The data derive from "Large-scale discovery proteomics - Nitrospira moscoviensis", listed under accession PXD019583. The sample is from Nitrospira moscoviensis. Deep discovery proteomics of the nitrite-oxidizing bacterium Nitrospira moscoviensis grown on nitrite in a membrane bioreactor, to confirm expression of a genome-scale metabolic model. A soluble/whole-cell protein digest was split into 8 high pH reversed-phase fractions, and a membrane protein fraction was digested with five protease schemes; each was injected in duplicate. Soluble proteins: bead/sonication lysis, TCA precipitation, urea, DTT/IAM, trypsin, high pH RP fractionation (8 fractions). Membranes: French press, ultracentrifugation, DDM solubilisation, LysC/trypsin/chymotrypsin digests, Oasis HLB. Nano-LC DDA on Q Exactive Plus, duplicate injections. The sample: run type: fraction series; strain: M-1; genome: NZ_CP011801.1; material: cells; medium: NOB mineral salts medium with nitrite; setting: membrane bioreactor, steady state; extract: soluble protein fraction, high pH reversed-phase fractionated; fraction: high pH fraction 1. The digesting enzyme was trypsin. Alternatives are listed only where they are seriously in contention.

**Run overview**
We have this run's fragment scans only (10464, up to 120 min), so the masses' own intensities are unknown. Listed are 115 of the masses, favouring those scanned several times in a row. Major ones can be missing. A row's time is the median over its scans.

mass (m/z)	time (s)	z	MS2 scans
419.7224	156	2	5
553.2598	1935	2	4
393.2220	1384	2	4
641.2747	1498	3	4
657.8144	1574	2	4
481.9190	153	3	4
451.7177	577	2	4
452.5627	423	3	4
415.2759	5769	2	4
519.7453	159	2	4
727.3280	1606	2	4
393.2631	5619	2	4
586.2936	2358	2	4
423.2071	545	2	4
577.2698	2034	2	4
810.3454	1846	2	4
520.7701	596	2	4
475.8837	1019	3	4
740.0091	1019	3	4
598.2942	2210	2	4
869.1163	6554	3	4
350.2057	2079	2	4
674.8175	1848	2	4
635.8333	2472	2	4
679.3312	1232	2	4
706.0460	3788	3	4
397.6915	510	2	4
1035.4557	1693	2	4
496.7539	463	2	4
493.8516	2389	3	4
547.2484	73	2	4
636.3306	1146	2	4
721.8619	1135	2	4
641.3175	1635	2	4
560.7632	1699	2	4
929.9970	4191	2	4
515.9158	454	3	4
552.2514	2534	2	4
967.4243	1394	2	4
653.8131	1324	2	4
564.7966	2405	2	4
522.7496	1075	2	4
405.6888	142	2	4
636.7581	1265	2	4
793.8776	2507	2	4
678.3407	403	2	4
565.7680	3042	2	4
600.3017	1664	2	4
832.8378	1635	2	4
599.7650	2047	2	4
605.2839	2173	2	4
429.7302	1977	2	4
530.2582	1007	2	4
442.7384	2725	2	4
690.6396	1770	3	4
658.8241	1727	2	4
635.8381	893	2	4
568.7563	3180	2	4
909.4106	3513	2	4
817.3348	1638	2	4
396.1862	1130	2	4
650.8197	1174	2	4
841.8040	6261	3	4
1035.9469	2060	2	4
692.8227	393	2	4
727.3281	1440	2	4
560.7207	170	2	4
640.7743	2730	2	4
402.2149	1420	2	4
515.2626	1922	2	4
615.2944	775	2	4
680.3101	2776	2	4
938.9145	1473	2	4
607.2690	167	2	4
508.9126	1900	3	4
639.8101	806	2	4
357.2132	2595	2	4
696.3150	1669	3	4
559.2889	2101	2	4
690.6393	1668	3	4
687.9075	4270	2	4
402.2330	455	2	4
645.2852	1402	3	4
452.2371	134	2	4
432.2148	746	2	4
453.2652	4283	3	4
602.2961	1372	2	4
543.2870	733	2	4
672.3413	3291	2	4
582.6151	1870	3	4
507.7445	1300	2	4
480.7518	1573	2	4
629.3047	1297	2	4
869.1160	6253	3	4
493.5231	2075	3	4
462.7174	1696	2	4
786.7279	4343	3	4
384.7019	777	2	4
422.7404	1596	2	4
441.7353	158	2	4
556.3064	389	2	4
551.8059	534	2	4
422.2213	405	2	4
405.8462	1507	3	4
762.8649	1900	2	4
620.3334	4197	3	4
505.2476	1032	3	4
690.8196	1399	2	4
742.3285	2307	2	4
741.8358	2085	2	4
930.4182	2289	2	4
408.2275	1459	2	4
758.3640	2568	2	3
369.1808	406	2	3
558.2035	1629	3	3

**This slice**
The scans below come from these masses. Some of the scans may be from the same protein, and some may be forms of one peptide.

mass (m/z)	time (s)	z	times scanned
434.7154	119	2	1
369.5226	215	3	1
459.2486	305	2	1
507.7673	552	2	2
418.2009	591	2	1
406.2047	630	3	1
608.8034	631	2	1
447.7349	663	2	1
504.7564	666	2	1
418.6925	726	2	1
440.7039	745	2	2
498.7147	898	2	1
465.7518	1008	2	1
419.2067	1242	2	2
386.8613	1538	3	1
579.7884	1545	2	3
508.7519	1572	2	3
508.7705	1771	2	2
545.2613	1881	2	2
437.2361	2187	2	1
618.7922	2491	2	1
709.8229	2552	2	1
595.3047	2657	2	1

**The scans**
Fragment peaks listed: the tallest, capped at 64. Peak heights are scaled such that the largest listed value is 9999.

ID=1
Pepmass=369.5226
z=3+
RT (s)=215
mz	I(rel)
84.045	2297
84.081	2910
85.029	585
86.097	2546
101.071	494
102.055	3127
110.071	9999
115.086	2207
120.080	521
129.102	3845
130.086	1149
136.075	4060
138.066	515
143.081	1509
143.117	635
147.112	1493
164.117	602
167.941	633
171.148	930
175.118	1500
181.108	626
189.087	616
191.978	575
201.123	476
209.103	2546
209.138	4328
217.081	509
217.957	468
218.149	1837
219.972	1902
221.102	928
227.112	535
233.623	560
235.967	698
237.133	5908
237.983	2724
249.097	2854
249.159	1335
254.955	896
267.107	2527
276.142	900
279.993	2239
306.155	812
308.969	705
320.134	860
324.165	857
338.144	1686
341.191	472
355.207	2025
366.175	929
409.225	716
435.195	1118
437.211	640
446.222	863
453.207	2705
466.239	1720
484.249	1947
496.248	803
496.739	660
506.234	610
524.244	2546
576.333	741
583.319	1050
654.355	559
Rank 1: HVSEAVEHAK
Probability correct: 99%
Source protein: Metal-binding protein SmbP (smbP, A0A0K2GGB0)
Peak annotations: 147.11 y1, 218.15 y2, 355.21 y3, 484.25 y4, 583.32 y5, 654.36 y6, 237.13 b2, 324.17 b3, 453.21 b4, 524.24 b5, 129.10 y1-H2O, 130.09 y1-NH3, 201.12 y2-NH3, 466.24 y4-H2O, 233.62 y4-H2O^2, 306.16 b3-H2O, 435.20 b4-H2O, 506.23 b5-H2O, 209.14 a2, 496.25 a5, 181.11 internal HA-CO, 189.09 internal SE-CO, 209.10 internal HA, 217.08 internal SE, 249.10 internal EH-H2O, 267.11 internal EH, 320.13 internal EHA-H2O, 338.14 internal EHA, 366.18 internal VEH, 437.21 internal AVEH, 84.05 immonium E-H2O, 84.08 immonium K-NH3, 102.06 immonium E, 110.07 immonium H

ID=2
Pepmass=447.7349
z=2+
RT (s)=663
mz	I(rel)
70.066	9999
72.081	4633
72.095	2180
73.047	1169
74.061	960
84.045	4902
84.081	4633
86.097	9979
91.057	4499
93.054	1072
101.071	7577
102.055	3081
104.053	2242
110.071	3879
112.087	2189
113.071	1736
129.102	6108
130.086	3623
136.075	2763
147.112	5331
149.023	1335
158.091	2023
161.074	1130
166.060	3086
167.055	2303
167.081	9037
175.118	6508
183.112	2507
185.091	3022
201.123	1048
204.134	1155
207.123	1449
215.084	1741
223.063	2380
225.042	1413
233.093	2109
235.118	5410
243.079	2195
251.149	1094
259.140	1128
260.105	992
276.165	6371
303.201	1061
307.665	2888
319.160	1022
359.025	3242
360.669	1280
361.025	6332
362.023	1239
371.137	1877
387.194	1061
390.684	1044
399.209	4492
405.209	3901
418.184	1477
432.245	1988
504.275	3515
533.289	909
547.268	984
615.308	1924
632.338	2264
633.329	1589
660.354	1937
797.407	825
Rank 1: PHLDEGVK
Probability correct: 99%
Source protein: Metal-binding protein SmbP (smbP, A0A0K2GGB0)
Peak annotations: 147.11 y1, 303.20 y3, 432.25 y4, 547.27 y5, 660.35 y6, 797.41 y7, 399.21 y7^2, 235.12 b2, 129.10 y1-H2O, 130.09 y1-NH3, 207.12 a2, 70.07 immonium P, 72.08 immonium V, 84.05 immonium E-H2O, 84.08 immonium K-NH3, 86.10 immonium L/I, 102.06 immonium E, 110.07 immonium H

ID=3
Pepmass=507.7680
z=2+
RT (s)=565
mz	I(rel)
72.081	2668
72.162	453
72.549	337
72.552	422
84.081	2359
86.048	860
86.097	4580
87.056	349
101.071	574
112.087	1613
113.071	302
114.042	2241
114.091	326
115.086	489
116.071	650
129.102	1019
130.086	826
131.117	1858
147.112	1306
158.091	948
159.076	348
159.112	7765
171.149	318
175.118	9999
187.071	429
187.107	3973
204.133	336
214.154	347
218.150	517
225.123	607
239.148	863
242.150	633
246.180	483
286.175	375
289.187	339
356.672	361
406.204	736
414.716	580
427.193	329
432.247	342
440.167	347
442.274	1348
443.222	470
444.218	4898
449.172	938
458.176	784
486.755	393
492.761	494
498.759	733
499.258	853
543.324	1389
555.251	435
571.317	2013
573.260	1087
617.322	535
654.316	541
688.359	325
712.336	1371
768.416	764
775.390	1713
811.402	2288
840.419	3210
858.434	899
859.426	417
Rank 1: SVVREPGDR
Probability correct: 98%
Source protein: Transcription termination/antitermination protein NusA (nusA, A0A0K2GIS2)
Peak annotations: 175.12 y1, 444.22 y4, 573.26 y5, 414.72 y7^2, 187.11 b2, 286.18 b3, 442.27 b4, 571.32 b5, 840.42 b8, 158.09 y1-NH3, 427.19 y4-NH3, 555.25 y5-H2O, 712.34 y6-NH3, 356.67 y6-NH3^2, 811.40 y7-NH3, 406.20 y7-NH3^2, 159.11 a2, 543.32 a5, 498.76 precursor-H2O^2, 499.26 precursor-NH3^2, 72.08 immonium V, 112.09 immonium R-NH3

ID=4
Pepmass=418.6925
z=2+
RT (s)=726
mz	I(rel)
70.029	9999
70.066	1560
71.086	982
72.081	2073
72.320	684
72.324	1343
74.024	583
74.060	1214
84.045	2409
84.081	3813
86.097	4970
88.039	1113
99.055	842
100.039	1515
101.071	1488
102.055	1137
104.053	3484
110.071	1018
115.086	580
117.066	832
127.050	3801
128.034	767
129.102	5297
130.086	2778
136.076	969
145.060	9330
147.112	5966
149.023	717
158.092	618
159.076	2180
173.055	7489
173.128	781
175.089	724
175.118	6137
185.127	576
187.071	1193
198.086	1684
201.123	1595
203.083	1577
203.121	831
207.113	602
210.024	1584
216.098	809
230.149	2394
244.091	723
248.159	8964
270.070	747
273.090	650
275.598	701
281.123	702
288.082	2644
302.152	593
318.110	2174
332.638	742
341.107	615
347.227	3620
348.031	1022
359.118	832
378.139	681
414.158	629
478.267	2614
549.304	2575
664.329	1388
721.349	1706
Rank 1: N(deam)GDAMVTK
Probability correct: 99%
Source protein: Uncharacterized protein (NITMOv2_3600, A0A0K2GHA6)
Peak annotations: 147.11 y1, 248.16 y2, 347.23 y3, 478.27 y4, 549.30 y5, 664.33 y6, 721.35 y7, 173.06 b2, 288.08 b3, 359.12 b4, 129.10 y1-H2O, 130.09 y1-NH3, 230.15 y2-H2O, 270.07 b3-H2O, 341.11 b4-H2O, 88.04 a1, 145.06 a2, 159.08 internal DA-CO, 173.13 internal VT-CO, 175.09 internal AM-CO, 187.07 internal DA, 201.12 internal VT, 203.08 internal AM, 244.09 internal GDA, 302.15 internal AMV, 318.11 internal DAM, 72.08 immonium V, 74.06 immonium T, 84.08 immonium K-NH3, 104.05 immonium M

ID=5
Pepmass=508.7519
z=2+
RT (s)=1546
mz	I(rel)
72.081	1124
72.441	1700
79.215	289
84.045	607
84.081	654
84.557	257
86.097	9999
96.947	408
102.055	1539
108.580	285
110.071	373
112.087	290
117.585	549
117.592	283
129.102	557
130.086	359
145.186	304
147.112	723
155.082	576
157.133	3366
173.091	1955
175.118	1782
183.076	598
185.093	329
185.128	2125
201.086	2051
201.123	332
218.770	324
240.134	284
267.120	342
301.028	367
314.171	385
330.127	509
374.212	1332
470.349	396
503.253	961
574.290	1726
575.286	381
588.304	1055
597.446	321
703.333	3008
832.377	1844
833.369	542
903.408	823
Rank 1: LAEEAEAQR
Probability correct: 99%
Source protein: Transcription termination/antitermination protein NusA (nusA, A0A0K2GIS2)
Peak annotations: 175.12 y1, 374.21 y3, 503.25 y4, 574.29 y5, 703.33 y6, 832.38 y7, 903.41 y8, 185.13 b2, 314.17 b3, 157.13 a2, 173.09 internal AE-CO, 183.08 internal AE-H2O, 201.09 internal AE, 330.13 internal AEE, 84.05 immonium E-H2O, 86.10 immonium L/I, 102.06 immonium E, 112.09 immonium R-NH3

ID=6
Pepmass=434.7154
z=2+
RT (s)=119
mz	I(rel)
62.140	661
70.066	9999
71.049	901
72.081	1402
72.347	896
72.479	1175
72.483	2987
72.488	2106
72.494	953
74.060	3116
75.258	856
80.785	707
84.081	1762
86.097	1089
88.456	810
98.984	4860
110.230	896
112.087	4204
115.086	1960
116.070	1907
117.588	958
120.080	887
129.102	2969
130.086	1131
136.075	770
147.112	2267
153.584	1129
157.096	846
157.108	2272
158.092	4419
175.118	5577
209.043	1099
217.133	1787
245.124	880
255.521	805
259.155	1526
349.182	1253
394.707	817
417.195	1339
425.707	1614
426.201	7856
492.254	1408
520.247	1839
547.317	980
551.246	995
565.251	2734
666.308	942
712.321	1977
Rank 1: RFSESSR
Probability correct: 95%
Source protein: Uncharacterized protein (NITMOv2_3920, A0A0K2GH70)
Peak annotations: 175.12 y1, 349.18 y3, 565.25 y5, 712.32 y6, 520.25 b4, 157.11 y1-H2O, 158.09 y1-NH3, 245.12 y2-NH3, 492.25 a4, 425.71 precursor-H2O^2, 426.20 precursor-NH3^2, 112.09 immonium R-NH3, 120.08 immonium F

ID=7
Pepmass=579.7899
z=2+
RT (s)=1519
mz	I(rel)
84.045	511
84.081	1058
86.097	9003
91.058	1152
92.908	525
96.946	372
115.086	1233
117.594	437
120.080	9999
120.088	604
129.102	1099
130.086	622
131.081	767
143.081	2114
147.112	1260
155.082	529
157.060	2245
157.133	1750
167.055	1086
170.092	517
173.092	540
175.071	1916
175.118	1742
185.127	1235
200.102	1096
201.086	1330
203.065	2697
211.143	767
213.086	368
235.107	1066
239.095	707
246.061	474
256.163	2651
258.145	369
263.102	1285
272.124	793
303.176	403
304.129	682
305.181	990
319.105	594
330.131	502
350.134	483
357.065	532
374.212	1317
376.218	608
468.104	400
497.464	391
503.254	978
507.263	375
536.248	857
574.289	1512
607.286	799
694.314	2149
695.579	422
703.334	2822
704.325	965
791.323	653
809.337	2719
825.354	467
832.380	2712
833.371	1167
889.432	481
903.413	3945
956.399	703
Against scan 5, the neutral mass is about 142.08 Da heavier. Shared peaks include scan 5's y1, y3, y4, y5, y6, y7 and y8.
Rank 1: AALAEEAEAQR
Probability correct: 99%
Source protein: Transcription termination/antitermination protein NusA (nusA, A0A0K2GIS2)
Peak annotations: 175.12 y1, 303.18 y2, 374.21 y3, 503.25 y4, 574.29 y5, 703.33 y6, 832.38 y7, 903.41 y8, 143.08 b2, 256.16 b3, 115.09 a2, 272.12 internal AEA, 84.05 immonium E-H2O, 86.10 immonium L/I

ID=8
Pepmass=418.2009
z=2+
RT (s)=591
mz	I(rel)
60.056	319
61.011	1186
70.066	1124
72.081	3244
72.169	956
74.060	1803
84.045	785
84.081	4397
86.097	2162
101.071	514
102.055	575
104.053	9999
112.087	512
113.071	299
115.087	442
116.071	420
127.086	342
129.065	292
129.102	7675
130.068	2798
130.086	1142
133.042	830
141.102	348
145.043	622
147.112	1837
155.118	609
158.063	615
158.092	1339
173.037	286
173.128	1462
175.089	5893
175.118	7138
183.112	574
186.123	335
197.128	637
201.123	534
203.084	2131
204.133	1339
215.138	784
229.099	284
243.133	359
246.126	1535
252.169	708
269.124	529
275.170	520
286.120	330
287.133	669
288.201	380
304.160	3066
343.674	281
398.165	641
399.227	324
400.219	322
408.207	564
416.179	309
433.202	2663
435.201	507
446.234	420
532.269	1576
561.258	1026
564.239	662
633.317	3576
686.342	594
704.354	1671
Rank 1: MATVEER
Probability correct: 99%
Source protein: Acyl carrier protein (acpP, A0A0K2G7Z9)
Peak annotations: 175.12 y1, 304.16 y2, 433.20 y3, 532.27 y4, 633.32 y5, 704.35 y6, 203.08 b2, 158.09 y1-NH3, 287.13 y2-NH3, 416.18 y3-NH3, 686.34 y6-H2O, 343.67 y6-H2O^2, 286.12 b3-H2O, 175.09 a2, 173.13 internal TV-CO, 183.11 internal TV-H2O, 201.12 internal TV, 72.08 immonium V, 74.06 immonium T, 84.05 immonium E-H2O, 102.06 immonium E, 104.05 immonium M, 112.09 immonium R-NH3

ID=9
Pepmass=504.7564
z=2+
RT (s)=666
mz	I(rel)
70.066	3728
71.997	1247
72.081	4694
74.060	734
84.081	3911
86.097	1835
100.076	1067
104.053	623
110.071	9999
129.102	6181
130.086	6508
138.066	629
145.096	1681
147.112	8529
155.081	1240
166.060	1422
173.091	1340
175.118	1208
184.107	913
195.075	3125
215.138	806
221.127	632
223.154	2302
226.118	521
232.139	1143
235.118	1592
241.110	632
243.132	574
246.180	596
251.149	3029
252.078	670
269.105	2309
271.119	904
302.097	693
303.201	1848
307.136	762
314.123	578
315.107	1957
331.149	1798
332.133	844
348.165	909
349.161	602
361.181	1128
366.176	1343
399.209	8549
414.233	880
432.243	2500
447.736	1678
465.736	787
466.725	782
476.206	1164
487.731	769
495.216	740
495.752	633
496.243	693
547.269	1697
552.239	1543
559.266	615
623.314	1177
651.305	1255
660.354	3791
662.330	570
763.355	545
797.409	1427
Against scan 2, this peptide measures about 114.04 Da heavier. Shared peaks include scan 2's y1, y3, y4, y5, y6, y7 and y7^2. Shifted by that mass: that scan's b2 to 349.16 (b3 here).
Rank 1: NPHLDEGVK
Probability correct: 99%
Source protein: Metal-binding protein SmbP (smbP, A0A0K2GGB0)
Peak annotations: 147.11 y1, 246.18 y2, 303.20 y3, 432.24 y4, 547.27 y5, 660.35 y6, 797.41 y7, 399.21 y7^2, 447.74 y8^2, 349.16 b3, 129.10 y1-H2O, 130.09 y1-NH3, 414.23 y4-H2O, 195.08 b2-NH3, 331.15 b3-H2O, 332.13 b3-NH3, 184.11 a2, 495.75 precursor-H2O^2, 496.24 precursor-NH3^2, 223.15 internal HL-CO, 235.12 internal PH, 251.15 internal HL, 302.10 internal DEG, 366.18 internal HLD, 495.22 internal HLDE, 70.07 immonium P, 72.08 immonium V, 84.08 immonium K-NH3, 86.10 immonium L/I, 110.07 immonium H

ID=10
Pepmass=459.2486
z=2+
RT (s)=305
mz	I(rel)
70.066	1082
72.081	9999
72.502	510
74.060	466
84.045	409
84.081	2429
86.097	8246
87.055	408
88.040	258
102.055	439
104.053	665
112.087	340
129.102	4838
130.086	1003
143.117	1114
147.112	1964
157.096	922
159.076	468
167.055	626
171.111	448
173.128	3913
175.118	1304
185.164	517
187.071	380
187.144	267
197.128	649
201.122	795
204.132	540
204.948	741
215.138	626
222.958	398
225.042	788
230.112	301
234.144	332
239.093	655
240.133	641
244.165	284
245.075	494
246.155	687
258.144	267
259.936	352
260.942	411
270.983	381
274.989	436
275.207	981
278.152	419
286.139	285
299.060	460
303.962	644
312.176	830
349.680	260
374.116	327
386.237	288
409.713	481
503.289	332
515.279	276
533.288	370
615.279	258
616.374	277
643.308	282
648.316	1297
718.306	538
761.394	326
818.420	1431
Rank 1: VGIDEEKK
Probability correct: 99%
Source protein: Transcription termination/antitermination protein NusA (nusA, A0A0K2GIS2)
Peak annotations: 147.11 y1, 275.21 y2, 533.29 y4, 648.32 y5, 761.39 y6, 818.42 y7, 409.71 y7^2, 157.10 b2, 130.09 y1-NH3, 386.24 y3-H2O, 515.28 y4-H2O, 258.14 y4-H2O^2, 129.10 a2, 143.12 internal GI-CO, 171.11 internal GI, 245.08 internal DE, 286.14 internal GID, 374.12 internal DEE, 72.08 immonium V, 84.05 immonium E-H2O, 84.08 immonium K-NH3, 86.10 immonium L/I, 88.04 immonium D, 102.06 immonium E

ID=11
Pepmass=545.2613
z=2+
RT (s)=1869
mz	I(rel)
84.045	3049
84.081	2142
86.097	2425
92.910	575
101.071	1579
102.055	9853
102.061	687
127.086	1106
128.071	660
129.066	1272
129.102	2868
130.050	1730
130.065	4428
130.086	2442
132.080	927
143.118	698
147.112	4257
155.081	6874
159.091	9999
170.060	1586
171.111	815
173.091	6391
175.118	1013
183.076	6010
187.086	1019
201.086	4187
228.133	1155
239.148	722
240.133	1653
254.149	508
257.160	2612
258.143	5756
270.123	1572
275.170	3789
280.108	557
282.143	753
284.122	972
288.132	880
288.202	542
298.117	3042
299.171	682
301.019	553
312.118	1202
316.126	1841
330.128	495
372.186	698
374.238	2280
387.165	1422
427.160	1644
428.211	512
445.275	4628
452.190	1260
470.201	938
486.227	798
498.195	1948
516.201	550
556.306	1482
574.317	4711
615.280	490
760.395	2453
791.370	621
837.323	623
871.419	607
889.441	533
Rank 1: EAEWEAVQK
Probability correct: 99%
Source protein: Transcription termination/antitermination protein NusA (nusA, A0A0K2GIS2)
Peak annotations: 147.11 y1, 275.17 y2, 374.24 y3, 445.28 y4, 574.32 y5, 760.40 y6, 889.44 y7, 201.09 b2, 330.13 b3, 129.10 y1-H2O, 130.09 y1-NH3, 257.16 y2-H2O, 258.14 y2-NH3, 556.31 y5-H2O, 372.19 y6-NH3^2, 871.42 y7-H2O, 183.08 b2-H2O, 312.12 b3-H2O, 498.20 b4-H2O, 102.06 a1, 173.09 a2, 143.12 internal AV-CO, 171.11 internal AV, 228.13 internal VQ, 288.13 internal EW-CO, 298.12 internal EW-H2O, 299.17 internal AVQ, 316.13 internal EW, 387.17 internal AEW, 428.21 internal EAVQ, 84.05 immonium E-H2O, 84.08 immonium K-NH3, 101.07 immonium Q, 159.09 immonium W

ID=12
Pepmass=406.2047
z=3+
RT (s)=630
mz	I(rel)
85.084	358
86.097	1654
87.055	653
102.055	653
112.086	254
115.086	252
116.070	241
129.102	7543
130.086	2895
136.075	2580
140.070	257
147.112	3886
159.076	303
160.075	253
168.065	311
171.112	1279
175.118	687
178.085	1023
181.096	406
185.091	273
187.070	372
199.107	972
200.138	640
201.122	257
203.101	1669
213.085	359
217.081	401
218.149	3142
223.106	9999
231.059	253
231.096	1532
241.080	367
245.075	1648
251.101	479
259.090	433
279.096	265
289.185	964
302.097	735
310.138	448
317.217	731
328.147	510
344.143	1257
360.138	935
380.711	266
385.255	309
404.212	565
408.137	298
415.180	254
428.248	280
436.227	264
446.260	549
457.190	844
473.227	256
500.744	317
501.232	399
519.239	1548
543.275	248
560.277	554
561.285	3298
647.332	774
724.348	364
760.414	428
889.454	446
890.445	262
Rank 1: PTEELKDDAAK
Probability correct: 99%
Source protein: Acetylornithine aminotransferase (argD, A0A0K2G7C3)
Peak annotations: 147.11 y1, 218.15 y2, 289.19 y3, 404.21 y4, 519.24 y5, 647.33 y6, 760.41 y7, 380.71 y7^2, 889.45 y8, 560.28 y10^2, 199.11 b2, 328.15 b3, 457.19 b4, 129.10 y1-H2O, 130.09 y1-NH3, 200.14 y2-H2O, 201.12 y2-NH3, 501.23 y5-H2O, 436.23 y8-H2O^2, 500.74 y9-H2O^2, 181.10 b2-H2O, 310.14 b3-H2O, 171.11 a2, 302.10 internal DDA, 360.14 internal TEE, 86.10 immonium L/I, 102.06 immonium E

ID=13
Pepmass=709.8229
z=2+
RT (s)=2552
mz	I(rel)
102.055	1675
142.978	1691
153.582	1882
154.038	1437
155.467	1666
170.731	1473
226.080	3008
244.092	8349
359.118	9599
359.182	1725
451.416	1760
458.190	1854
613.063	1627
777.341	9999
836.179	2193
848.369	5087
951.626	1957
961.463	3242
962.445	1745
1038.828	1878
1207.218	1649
Rank 1: NEDVLAPEEMGSK
Probability correct: 90%
Source protein: HipA-like C-terminal domain-containing protein (NITMOv2_1462, A0A0K2GAI4)
Peak annotations: 777.34 y7, 961.46 y9, 244.09 b2, 359.12 b3, 458.19 b4, 226.08 b2-H2O, 102.06 immonium E

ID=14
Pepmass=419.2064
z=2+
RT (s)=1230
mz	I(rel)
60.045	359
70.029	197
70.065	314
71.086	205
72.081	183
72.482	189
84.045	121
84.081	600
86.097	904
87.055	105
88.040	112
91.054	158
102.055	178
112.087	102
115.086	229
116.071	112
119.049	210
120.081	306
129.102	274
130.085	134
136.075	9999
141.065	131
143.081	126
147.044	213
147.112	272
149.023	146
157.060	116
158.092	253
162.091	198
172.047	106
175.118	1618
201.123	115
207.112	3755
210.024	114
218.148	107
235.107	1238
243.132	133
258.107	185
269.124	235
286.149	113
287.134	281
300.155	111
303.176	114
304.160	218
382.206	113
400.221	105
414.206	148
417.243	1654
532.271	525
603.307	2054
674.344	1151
Rank 1: YAADLER
Probability correct: 99%
Source protein: Peptidase M48 domain-containing protein (NITMOv2_1069, A0A0K2G986)
Peak annotations: 175.12 y1, 304.16 y2, 417.24 y3, 532.27 y4, 603.31 y5, 674.34 y6, 235.11 b2, 158.09 y1-NH3, 286.15 y2-H2O, 287.13 y2-NH3, 400.22 y3-NH3, 207.11 a2, 115.09 internal AA-CO, 143.08 internal AA, 243.13 internal LE, 258.11 internal AAD, 300.16 internal ADL, 84.05 immonium E-H2O, 86.10 immonium L/I, 88.04 immonium D, 102.06 immonium E, 112.09 immonium R-NH3, 136.08 immonium Y

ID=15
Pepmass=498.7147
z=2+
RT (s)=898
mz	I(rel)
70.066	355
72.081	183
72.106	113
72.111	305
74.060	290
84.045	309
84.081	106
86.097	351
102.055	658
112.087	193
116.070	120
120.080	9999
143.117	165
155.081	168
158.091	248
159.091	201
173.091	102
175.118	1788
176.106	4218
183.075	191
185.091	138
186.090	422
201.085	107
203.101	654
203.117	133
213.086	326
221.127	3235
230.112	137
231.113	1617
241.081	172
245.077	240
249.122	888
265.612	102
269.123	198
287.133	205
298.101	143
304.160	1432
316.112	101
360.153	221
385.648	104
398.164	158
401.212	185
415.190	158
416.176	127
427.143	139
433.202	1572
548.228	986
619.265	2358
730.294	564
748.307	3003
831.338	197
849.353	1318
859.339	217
Rank 1: FTEADEER
Probability correct: 99%
Source protein: Peptidase M48 domain-containing protein (NITMOv2_1069, A0A0K2G986)
Peak annotations: 175.12 y1, 304.16 y2, 433.20 y3, 548.23 y4, 619.27 y5, 748.31 y6, 849.35 y7, 249.12 b2, 158.09 y1-NH3, 287.13 y2-NH3, 415.19 y3-H2O, 416.18 y3-NH3, 265.61 y4-H2O^2, 730.29 y6-H2O, 831.34 y7-H2O, 231.11 b2-H2O, 360.15 b3-H2O, 221.13 a2, 173.09 internal EA-CO, 183.08 internal EA-H2O, 201.09 internal EA, 245.08 internal DE, 298.10 internal EAD-H2O, 316.11 internal EAD, 74.06 immonium T, 84.05 immonium E-H2O, 102.06 immonium E, 112.09 immonium R-NH3, 120.08 immonium F

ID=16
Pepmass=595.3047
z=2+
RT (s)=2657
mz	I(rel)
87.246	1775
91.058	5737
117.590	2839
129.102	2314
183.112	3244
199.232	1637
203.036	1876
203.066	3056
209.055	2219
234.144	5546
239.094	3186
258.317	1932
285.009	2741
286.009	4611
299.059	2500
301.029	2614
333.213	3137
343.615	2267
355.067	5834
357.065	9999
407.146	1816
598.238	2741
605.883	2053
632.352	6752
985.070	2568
Rank 1: QVSDQGIEVSK
Probability correct: 90%
Source protein: Uncharacterized protein (NITMOv2_3600, A0A0K2GHA6)
Peak annotations: 234.14 y2, 333.21 y3, 632.35 y6, 129.10 y1-H2O, 598.24 b6-NH3

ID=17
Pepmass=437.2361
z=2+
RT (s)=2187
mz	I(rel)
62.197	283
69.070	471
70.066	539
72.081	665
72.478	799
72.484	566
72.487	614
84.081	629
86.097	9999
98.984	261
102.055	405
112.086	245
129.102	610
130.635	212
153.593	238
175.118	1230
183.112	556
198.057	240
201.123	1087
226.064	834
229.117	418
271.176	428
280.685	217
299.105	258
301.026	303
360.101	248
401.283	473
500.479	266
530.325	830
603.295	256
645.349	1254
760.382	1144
Rank 1: IDDEILR
Probability correct: 99%
Source protein: Bifunctional chorismate mutase/prephenate dehydratase (pheA, A0A0K2G777)
Peak annotations: 175.12 y1, 401.28 y3, 530.33 y4, 645.35 y5, 760.38 y6, 229.12 b2, 271.18 y2-NH3, 201.12 a2, 360.10 internal DDE, 86.10 immonium L/I, 102.06 immonium E, 112.09 immonium R-NH3

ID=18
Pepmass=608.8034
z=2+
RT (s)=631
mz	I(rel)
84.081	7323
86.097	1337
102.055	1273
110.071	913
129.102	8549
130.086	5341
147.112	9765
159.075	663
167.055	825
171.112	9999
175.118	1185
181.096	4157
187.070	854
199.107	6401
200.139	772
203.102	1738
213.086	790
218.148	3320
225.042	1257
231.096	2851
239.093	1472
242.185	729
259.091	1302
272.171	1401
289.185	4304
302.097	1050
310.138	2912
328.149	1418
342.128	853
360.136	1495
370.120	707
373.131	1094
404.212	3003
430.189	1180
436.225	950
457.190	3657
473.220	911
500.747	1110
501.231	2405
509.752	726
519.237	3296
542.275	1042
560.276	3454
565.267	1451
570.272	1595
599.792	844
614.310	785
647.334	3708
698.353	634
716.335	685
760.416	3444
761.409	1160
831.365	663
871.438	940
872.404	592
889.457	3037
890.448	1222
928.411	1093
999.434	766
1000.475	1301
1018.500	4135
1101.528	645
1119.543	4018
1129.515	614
Same neutral mass as scan 12, in a different charge state and at about the same time. Shared peaks include that scan's y2, y3, y4, y5, y6, y7, y8 and y10^2.
Rank 1: PTEELKDDAAK
Probability correct: 99%
Source protein: Acetylornithine aminotransferase (argD, A0A0K2G7C3)
Peak annotations: 147.11 y1, 218.15 y2, 289.19 y3, 404.21 y4, 519.24 y5, 647.33 y6, 760.42 y7, 889.46 y8, 1018.50 y9, 509.75 y9^2, 1119.54 y10, 560.28 y10^2, 199.11 b2, 328.15 b3, 457.19 b4, 570.27 b5, 129.10 y1-H2O, 130.09 y1-NH3, 200.14 y2-H2O, 501.23 y5-H2O, 871.44 y8-H2O, 436.23 y8-H2O^2, 500.75 y9-H2O^2, 1101.53 y10-H2O, 181.10 b2-H2O, 310.14 b3-H2O, 171.11 a2, 542.28 a5, 599.79 precursor-H2O^2, 159.08 internal DA-CO, 187.07 internal DA, 203.10 internal TE-CO, 213.09 internal TE-H2O, 231.10 internal TE, 242.19 internal LK, 259.09 internal EE, 302.10 internal DDA, 342.13 internal TEE-H2O, 360.14 internal TEE, 373.13 internal DDAA, 430.19 internal KDDA, 473.22 internal TEEL, 84.08 immonium K-NH3, 86.10 immonium L/I, 102.06 immonium E

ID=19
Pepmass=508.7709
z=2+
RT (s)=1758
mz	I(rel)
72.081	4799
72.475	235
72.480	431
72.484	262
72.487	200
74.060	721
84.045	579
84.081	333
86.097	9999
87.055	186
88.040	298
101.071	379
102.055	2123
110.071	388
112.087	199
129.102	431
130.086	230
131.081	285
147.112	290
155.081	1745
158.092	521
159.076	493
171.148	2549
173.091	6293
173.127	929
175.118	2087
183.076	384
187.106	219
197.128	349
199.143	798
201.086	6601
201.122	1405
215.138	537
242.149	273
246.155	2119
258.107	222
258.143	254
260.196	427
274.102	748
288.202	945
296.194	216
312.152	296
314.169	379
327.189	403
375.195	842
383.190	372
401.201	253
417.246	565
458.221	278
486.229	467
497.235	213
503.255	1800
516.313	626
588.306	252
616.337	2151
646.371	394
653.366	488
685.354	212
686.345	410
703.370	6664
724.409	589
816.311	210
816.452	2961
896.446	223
Rank 1: AEISLQEAR
Probability correct: 99%
Source protein: Transcription termination/antitermination protein NusA (nusA, A0A0K2GIS2)
Peak annotations: 175.12 y1, 246.16 y2, 375.20 y3, 503.26 y4, 616.34 y5, 703.37 y6, 816.45 y7, 201.09 b2, 314.17 b3, 401.20 b4, 158.09 y1-NH3, 486.23 y4-NH3, 685.35 y6-H2O, 686.35 y6-NH3, 183.08 b2-H2O, 383.19 b4-H2O, 173.09 a2, 173.13 internal IS-CO, 201.12 internal IS, 242.15 internal LQ, 258.11 internal QE, 458.22 internal SLQE, 84.05 immonium E-H2O, 86.10 immonium L/I, 101.07 immonium Q, 102.06 immonium E, 112.09 immonium R-NH3
Probable second peptide in the scan: VVEADNGDAHVELR (3+, m/z 508.59): 199.14 b2, 288.20 y2, 417.25 y3, 516.31 y4, 653.37 y5, 724.41 y6

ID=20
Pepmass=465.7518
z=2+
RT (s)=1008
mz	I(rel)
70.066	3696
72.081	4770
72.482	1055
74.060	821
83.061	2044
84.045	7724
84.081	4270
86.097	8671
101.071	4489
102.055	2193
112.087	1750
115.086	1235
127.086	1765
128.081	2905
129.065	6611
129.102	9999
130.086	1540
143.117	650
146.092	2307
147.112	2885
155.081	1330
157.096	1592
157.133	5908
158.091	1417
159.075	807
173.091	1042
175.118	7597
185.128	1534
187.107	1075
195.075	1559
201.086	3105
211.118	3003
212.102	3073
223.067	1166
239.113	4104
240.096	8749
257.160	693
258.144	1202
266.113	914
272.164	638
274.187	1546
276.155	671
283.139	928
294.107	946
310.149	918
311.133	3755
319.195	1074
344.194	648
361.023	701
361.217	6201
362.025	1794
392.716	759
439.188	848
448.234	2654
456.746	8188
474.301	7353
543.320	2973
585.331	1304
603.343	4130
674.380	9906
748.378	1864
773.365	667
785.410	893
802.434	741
Rank 1: QQAELSVR
Probability correct: 99%
Source protein: Putative Cytochrome c biogenesis protein, ResB-like (NITMOv2_0705, A0A0K2G842)
Peak annotations: 175.12 y1, 274.19 y2, 361.22 y3, 474.30 y4, 603.34 y5, 674.38 y6, 802.43 y7, 158.09 y1-NH3, 257.16 y2-NH3, 344.19 y3-NH3, 585.33 y5-H2O, 785.41 y7-NH3, 392.72 y7-H2O^2, 239.11 b2-H2O, 240.10 b2-NH3, 310.15 b3-H2O, 311.13 b3-NH3, 439.19 b4-H2O, 101.07 a1, 456.75 precursor-H2O^2, 173.09 internal AE-CO, 187.11 internal SV, 201.09 internal AE, 72.08 immonium V, 84.05 immonium E-H2O, 86.10 immonium L/I, 102.06 immonium E, 112.09 immonium R-NH3

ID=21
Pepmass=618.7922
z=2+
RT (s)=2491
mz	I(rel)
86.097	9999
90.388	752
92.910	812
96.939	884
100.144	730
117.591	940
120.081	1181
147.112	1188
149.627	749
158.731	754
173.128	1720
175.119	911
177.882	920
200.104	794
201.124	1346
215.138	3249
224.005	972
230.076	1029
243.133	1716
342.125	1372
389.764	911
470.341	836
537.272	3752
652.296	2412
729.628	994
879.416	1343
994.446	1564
Rank 1: IEDNLN(deam)NFTR
Probability correct: 95%
Source protein: Bifunctional chorismate mutase/prephenate dehydratase (pheA, A0A0K2G777)
Peak annotations: 175.12 y1, 537.27 y4, 652.30 y5, 879.42 y7, 994.45 y8, 243.13 b2, 215.14 a2, 230.08 internal DN, 86.10 immonium L/I, 120.08 immonium F

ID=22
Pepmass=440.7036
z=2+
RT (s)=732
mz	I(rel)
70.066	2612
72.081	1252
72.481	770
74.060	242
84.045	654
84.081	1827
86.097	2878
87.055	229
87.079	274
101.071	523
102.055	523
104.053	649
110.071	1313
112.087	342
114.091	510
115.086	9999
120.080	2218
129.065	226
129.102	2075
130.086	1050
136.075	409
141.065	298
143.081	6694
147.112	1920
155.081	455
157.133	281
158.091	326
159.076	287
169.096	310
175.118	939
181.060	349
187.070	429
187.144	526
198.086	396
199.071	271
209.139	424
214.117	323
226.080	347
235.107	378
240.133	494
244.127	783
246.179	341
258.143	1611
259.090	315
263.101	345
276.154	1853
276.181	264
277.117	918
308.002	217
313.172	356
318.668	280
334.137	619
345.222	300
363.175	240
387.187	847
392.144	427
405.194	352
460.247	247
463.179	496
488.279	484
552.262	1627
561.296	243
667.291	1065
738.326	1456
Rank 1: AAADFEEK
Probability correct: 99%
Source protein: Uncharacterized protein (NITMOv2_0183, A0A0K2G6Q0)
Peak annotations: 147.11 y1, 276.15 y2, 405.19 y3, 552.26 y4, 667.29 y5, 738.33 y6, 143.08 b2, 214.12 b3, 129.10 y1-H2O, 130.09 y1-NH3, 258.14 y2-H2O, 387.19 y3-H2O, 115.09 a2, 159.08 internal AD-CO, 187.07 internal AD, 235.11 internal DF-CO, 259.09 internal EE, 263.10 internal DF, 277.12 internal FE, 334.14 internal ADF, 392.14 internal DFE, 463.18 internal ADFE, 84.05 immonium E-H2O, 84.08 immonium K-NH3, 102.06 immonium E, 120.08 immonium F

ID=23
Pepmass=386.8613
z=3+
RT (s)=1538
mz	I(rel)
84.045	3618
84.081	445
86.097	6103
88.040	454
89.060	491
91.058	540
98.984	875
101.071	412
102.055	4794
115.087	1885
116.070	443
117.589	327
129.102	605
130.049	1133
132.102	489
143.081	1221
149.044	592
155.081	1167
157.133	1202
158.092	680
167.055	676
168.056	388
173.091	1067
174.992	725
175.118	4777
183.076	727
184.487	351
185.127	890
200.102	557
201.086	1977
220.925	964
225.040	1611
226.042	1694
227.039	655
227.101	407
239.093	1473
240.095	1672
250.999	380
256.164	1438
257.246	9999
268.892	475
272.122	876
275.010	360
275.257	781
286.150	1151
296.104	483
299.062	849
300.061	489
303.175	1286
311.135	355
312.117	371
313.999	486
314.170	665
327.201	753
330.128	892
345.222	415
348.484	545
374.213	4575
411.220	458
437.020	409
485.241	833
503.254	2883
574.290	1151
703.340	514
The same neutral mass as scan 7, in a different charge state and at about the same time. Recurring here: scan 7's b2, b3, y1, y2, y3, y4, y5 and y6.
Rank 1: AALAEEAEAQR
Probability correct: 99%
Source protein: Transcription termination/antitermination protein NusA (nusA, A0A0K2GIS2)
Peak annotations: 175.12 y1, 303.18 y2, 374.21 y3, 503.25 y4, 574.29 y5, 703.34 y6, 143.08 b2, 256.16 b3, 327.20 b4, 158.09 y1-NH3, 286.15 y2-NH3, 485.24 y4-H2O, 115.09 a2, 272.12 internal AEA, 312.12 internal AEE-H2O, 314.17 internal LAE, 330.13 internal AEE, 84.05 immonium E-H2O, 86.10 immonium L/I, 101.07 immonium Q, 102.06 immonium E

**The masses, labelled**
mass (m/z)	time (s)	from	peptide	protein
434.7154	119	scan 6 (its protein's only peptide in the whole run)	RFSESSR	Uncharacterized protein (A0A0K2GH70) (rests on one peptide)
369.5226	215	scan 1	HVSEAVEHAK	smbP
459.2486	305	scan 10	VGIDEEKK	nusA
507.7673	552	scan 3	SVVREPGDR	nusA
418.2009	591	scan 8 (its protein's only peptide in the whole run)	MATVEER	acpP (rests on one peptide)
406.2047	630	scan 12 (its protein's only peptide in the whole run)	PTEELKDDAAK	argD (rests on one peptide)
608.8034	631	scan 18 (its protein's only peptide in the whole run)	PTEELKDDAAK	argD (rests on one peptide)
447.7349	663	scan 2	PHLDEGVK	smbP
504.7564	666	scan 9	NPHLDEGVK	smbP
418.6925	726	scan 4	N(deam)GDAMVTK	Uncharacterized protein (A0A0K2GHA6)
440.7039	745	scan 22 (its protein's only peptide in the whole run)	AAADFEEK	Uncharacterized protein (A0A0K2G6Q0) (rests on one peptide)
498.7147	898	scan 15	FTEADEER	Peptidase M48 domain-containing protein (A0A0K2G986)
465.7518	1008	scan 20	QQAELSVR	Putative Cytochrome c biogenesis protein, ResB-like (A0A0K2G842)
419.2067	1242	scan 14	YAADLER	Peptidase M48 domain-containing protein (A0A0K2G986)
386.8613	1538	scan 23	AALAEEAEAQR	nusA
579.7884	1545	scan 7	AALAEEAEAQR	nusA
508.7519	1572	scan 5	LAEEAEAQR	nusA
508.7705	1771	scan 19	AEISLQEAR	nusA
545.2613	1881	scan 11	EAEWEAVQK	nusA
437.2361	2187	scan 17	IDDEILR	pheA
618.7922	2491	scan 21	IEDNLN(deam)NFTR	pheA
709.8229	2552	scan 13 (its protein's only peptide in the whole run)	NEDVLAPEEMGSK	HipA-like C-terminal domain-containing protein (A0A0K2GAI4) (rests on one peptide)
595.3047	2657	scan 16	QVSDQGIEVSK	Uncharacterized protein (A0A0K2GHA6)

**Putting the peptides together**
- Scans 1, 2 and 9: 3 peptides of Metal-binding protein SmbP (smbP, A0A0K2GGB0). These scans cover residues 34-43 and 75-83 of its 115 residues.
- Scans 3, 5, 7, 10, 11, 19 and 23: 6 peptides of Transcription termination/antitermination protein NusA (nusA, A0A0K2GIS2). These scans cover residues 73-81, 120-128, 224-232, 295-302 and 356-366 of its 389 residues.
- Scans 4 and 16: 2 peptides of Uncharacterized protein (NITMOv2_3600, A0A0K2GHA6). These scans cover residues 75-85 and 87-94 of its 105 residues.
- Scans 14 and 15: 2 peptides of Peptidase M48 domain-containing protein (NITMOv2_1069, A0A0K2G986). These scans cover residues 56-63 and 279-285 of its 420 residues.
- Scans 17 and 21: 2 peptides of Bifunctional chorismate mutase/prephenate dehydratase (pheA, A0A0K2G777). These scans cover residues 15-21 and 251-260 of its 358 residues.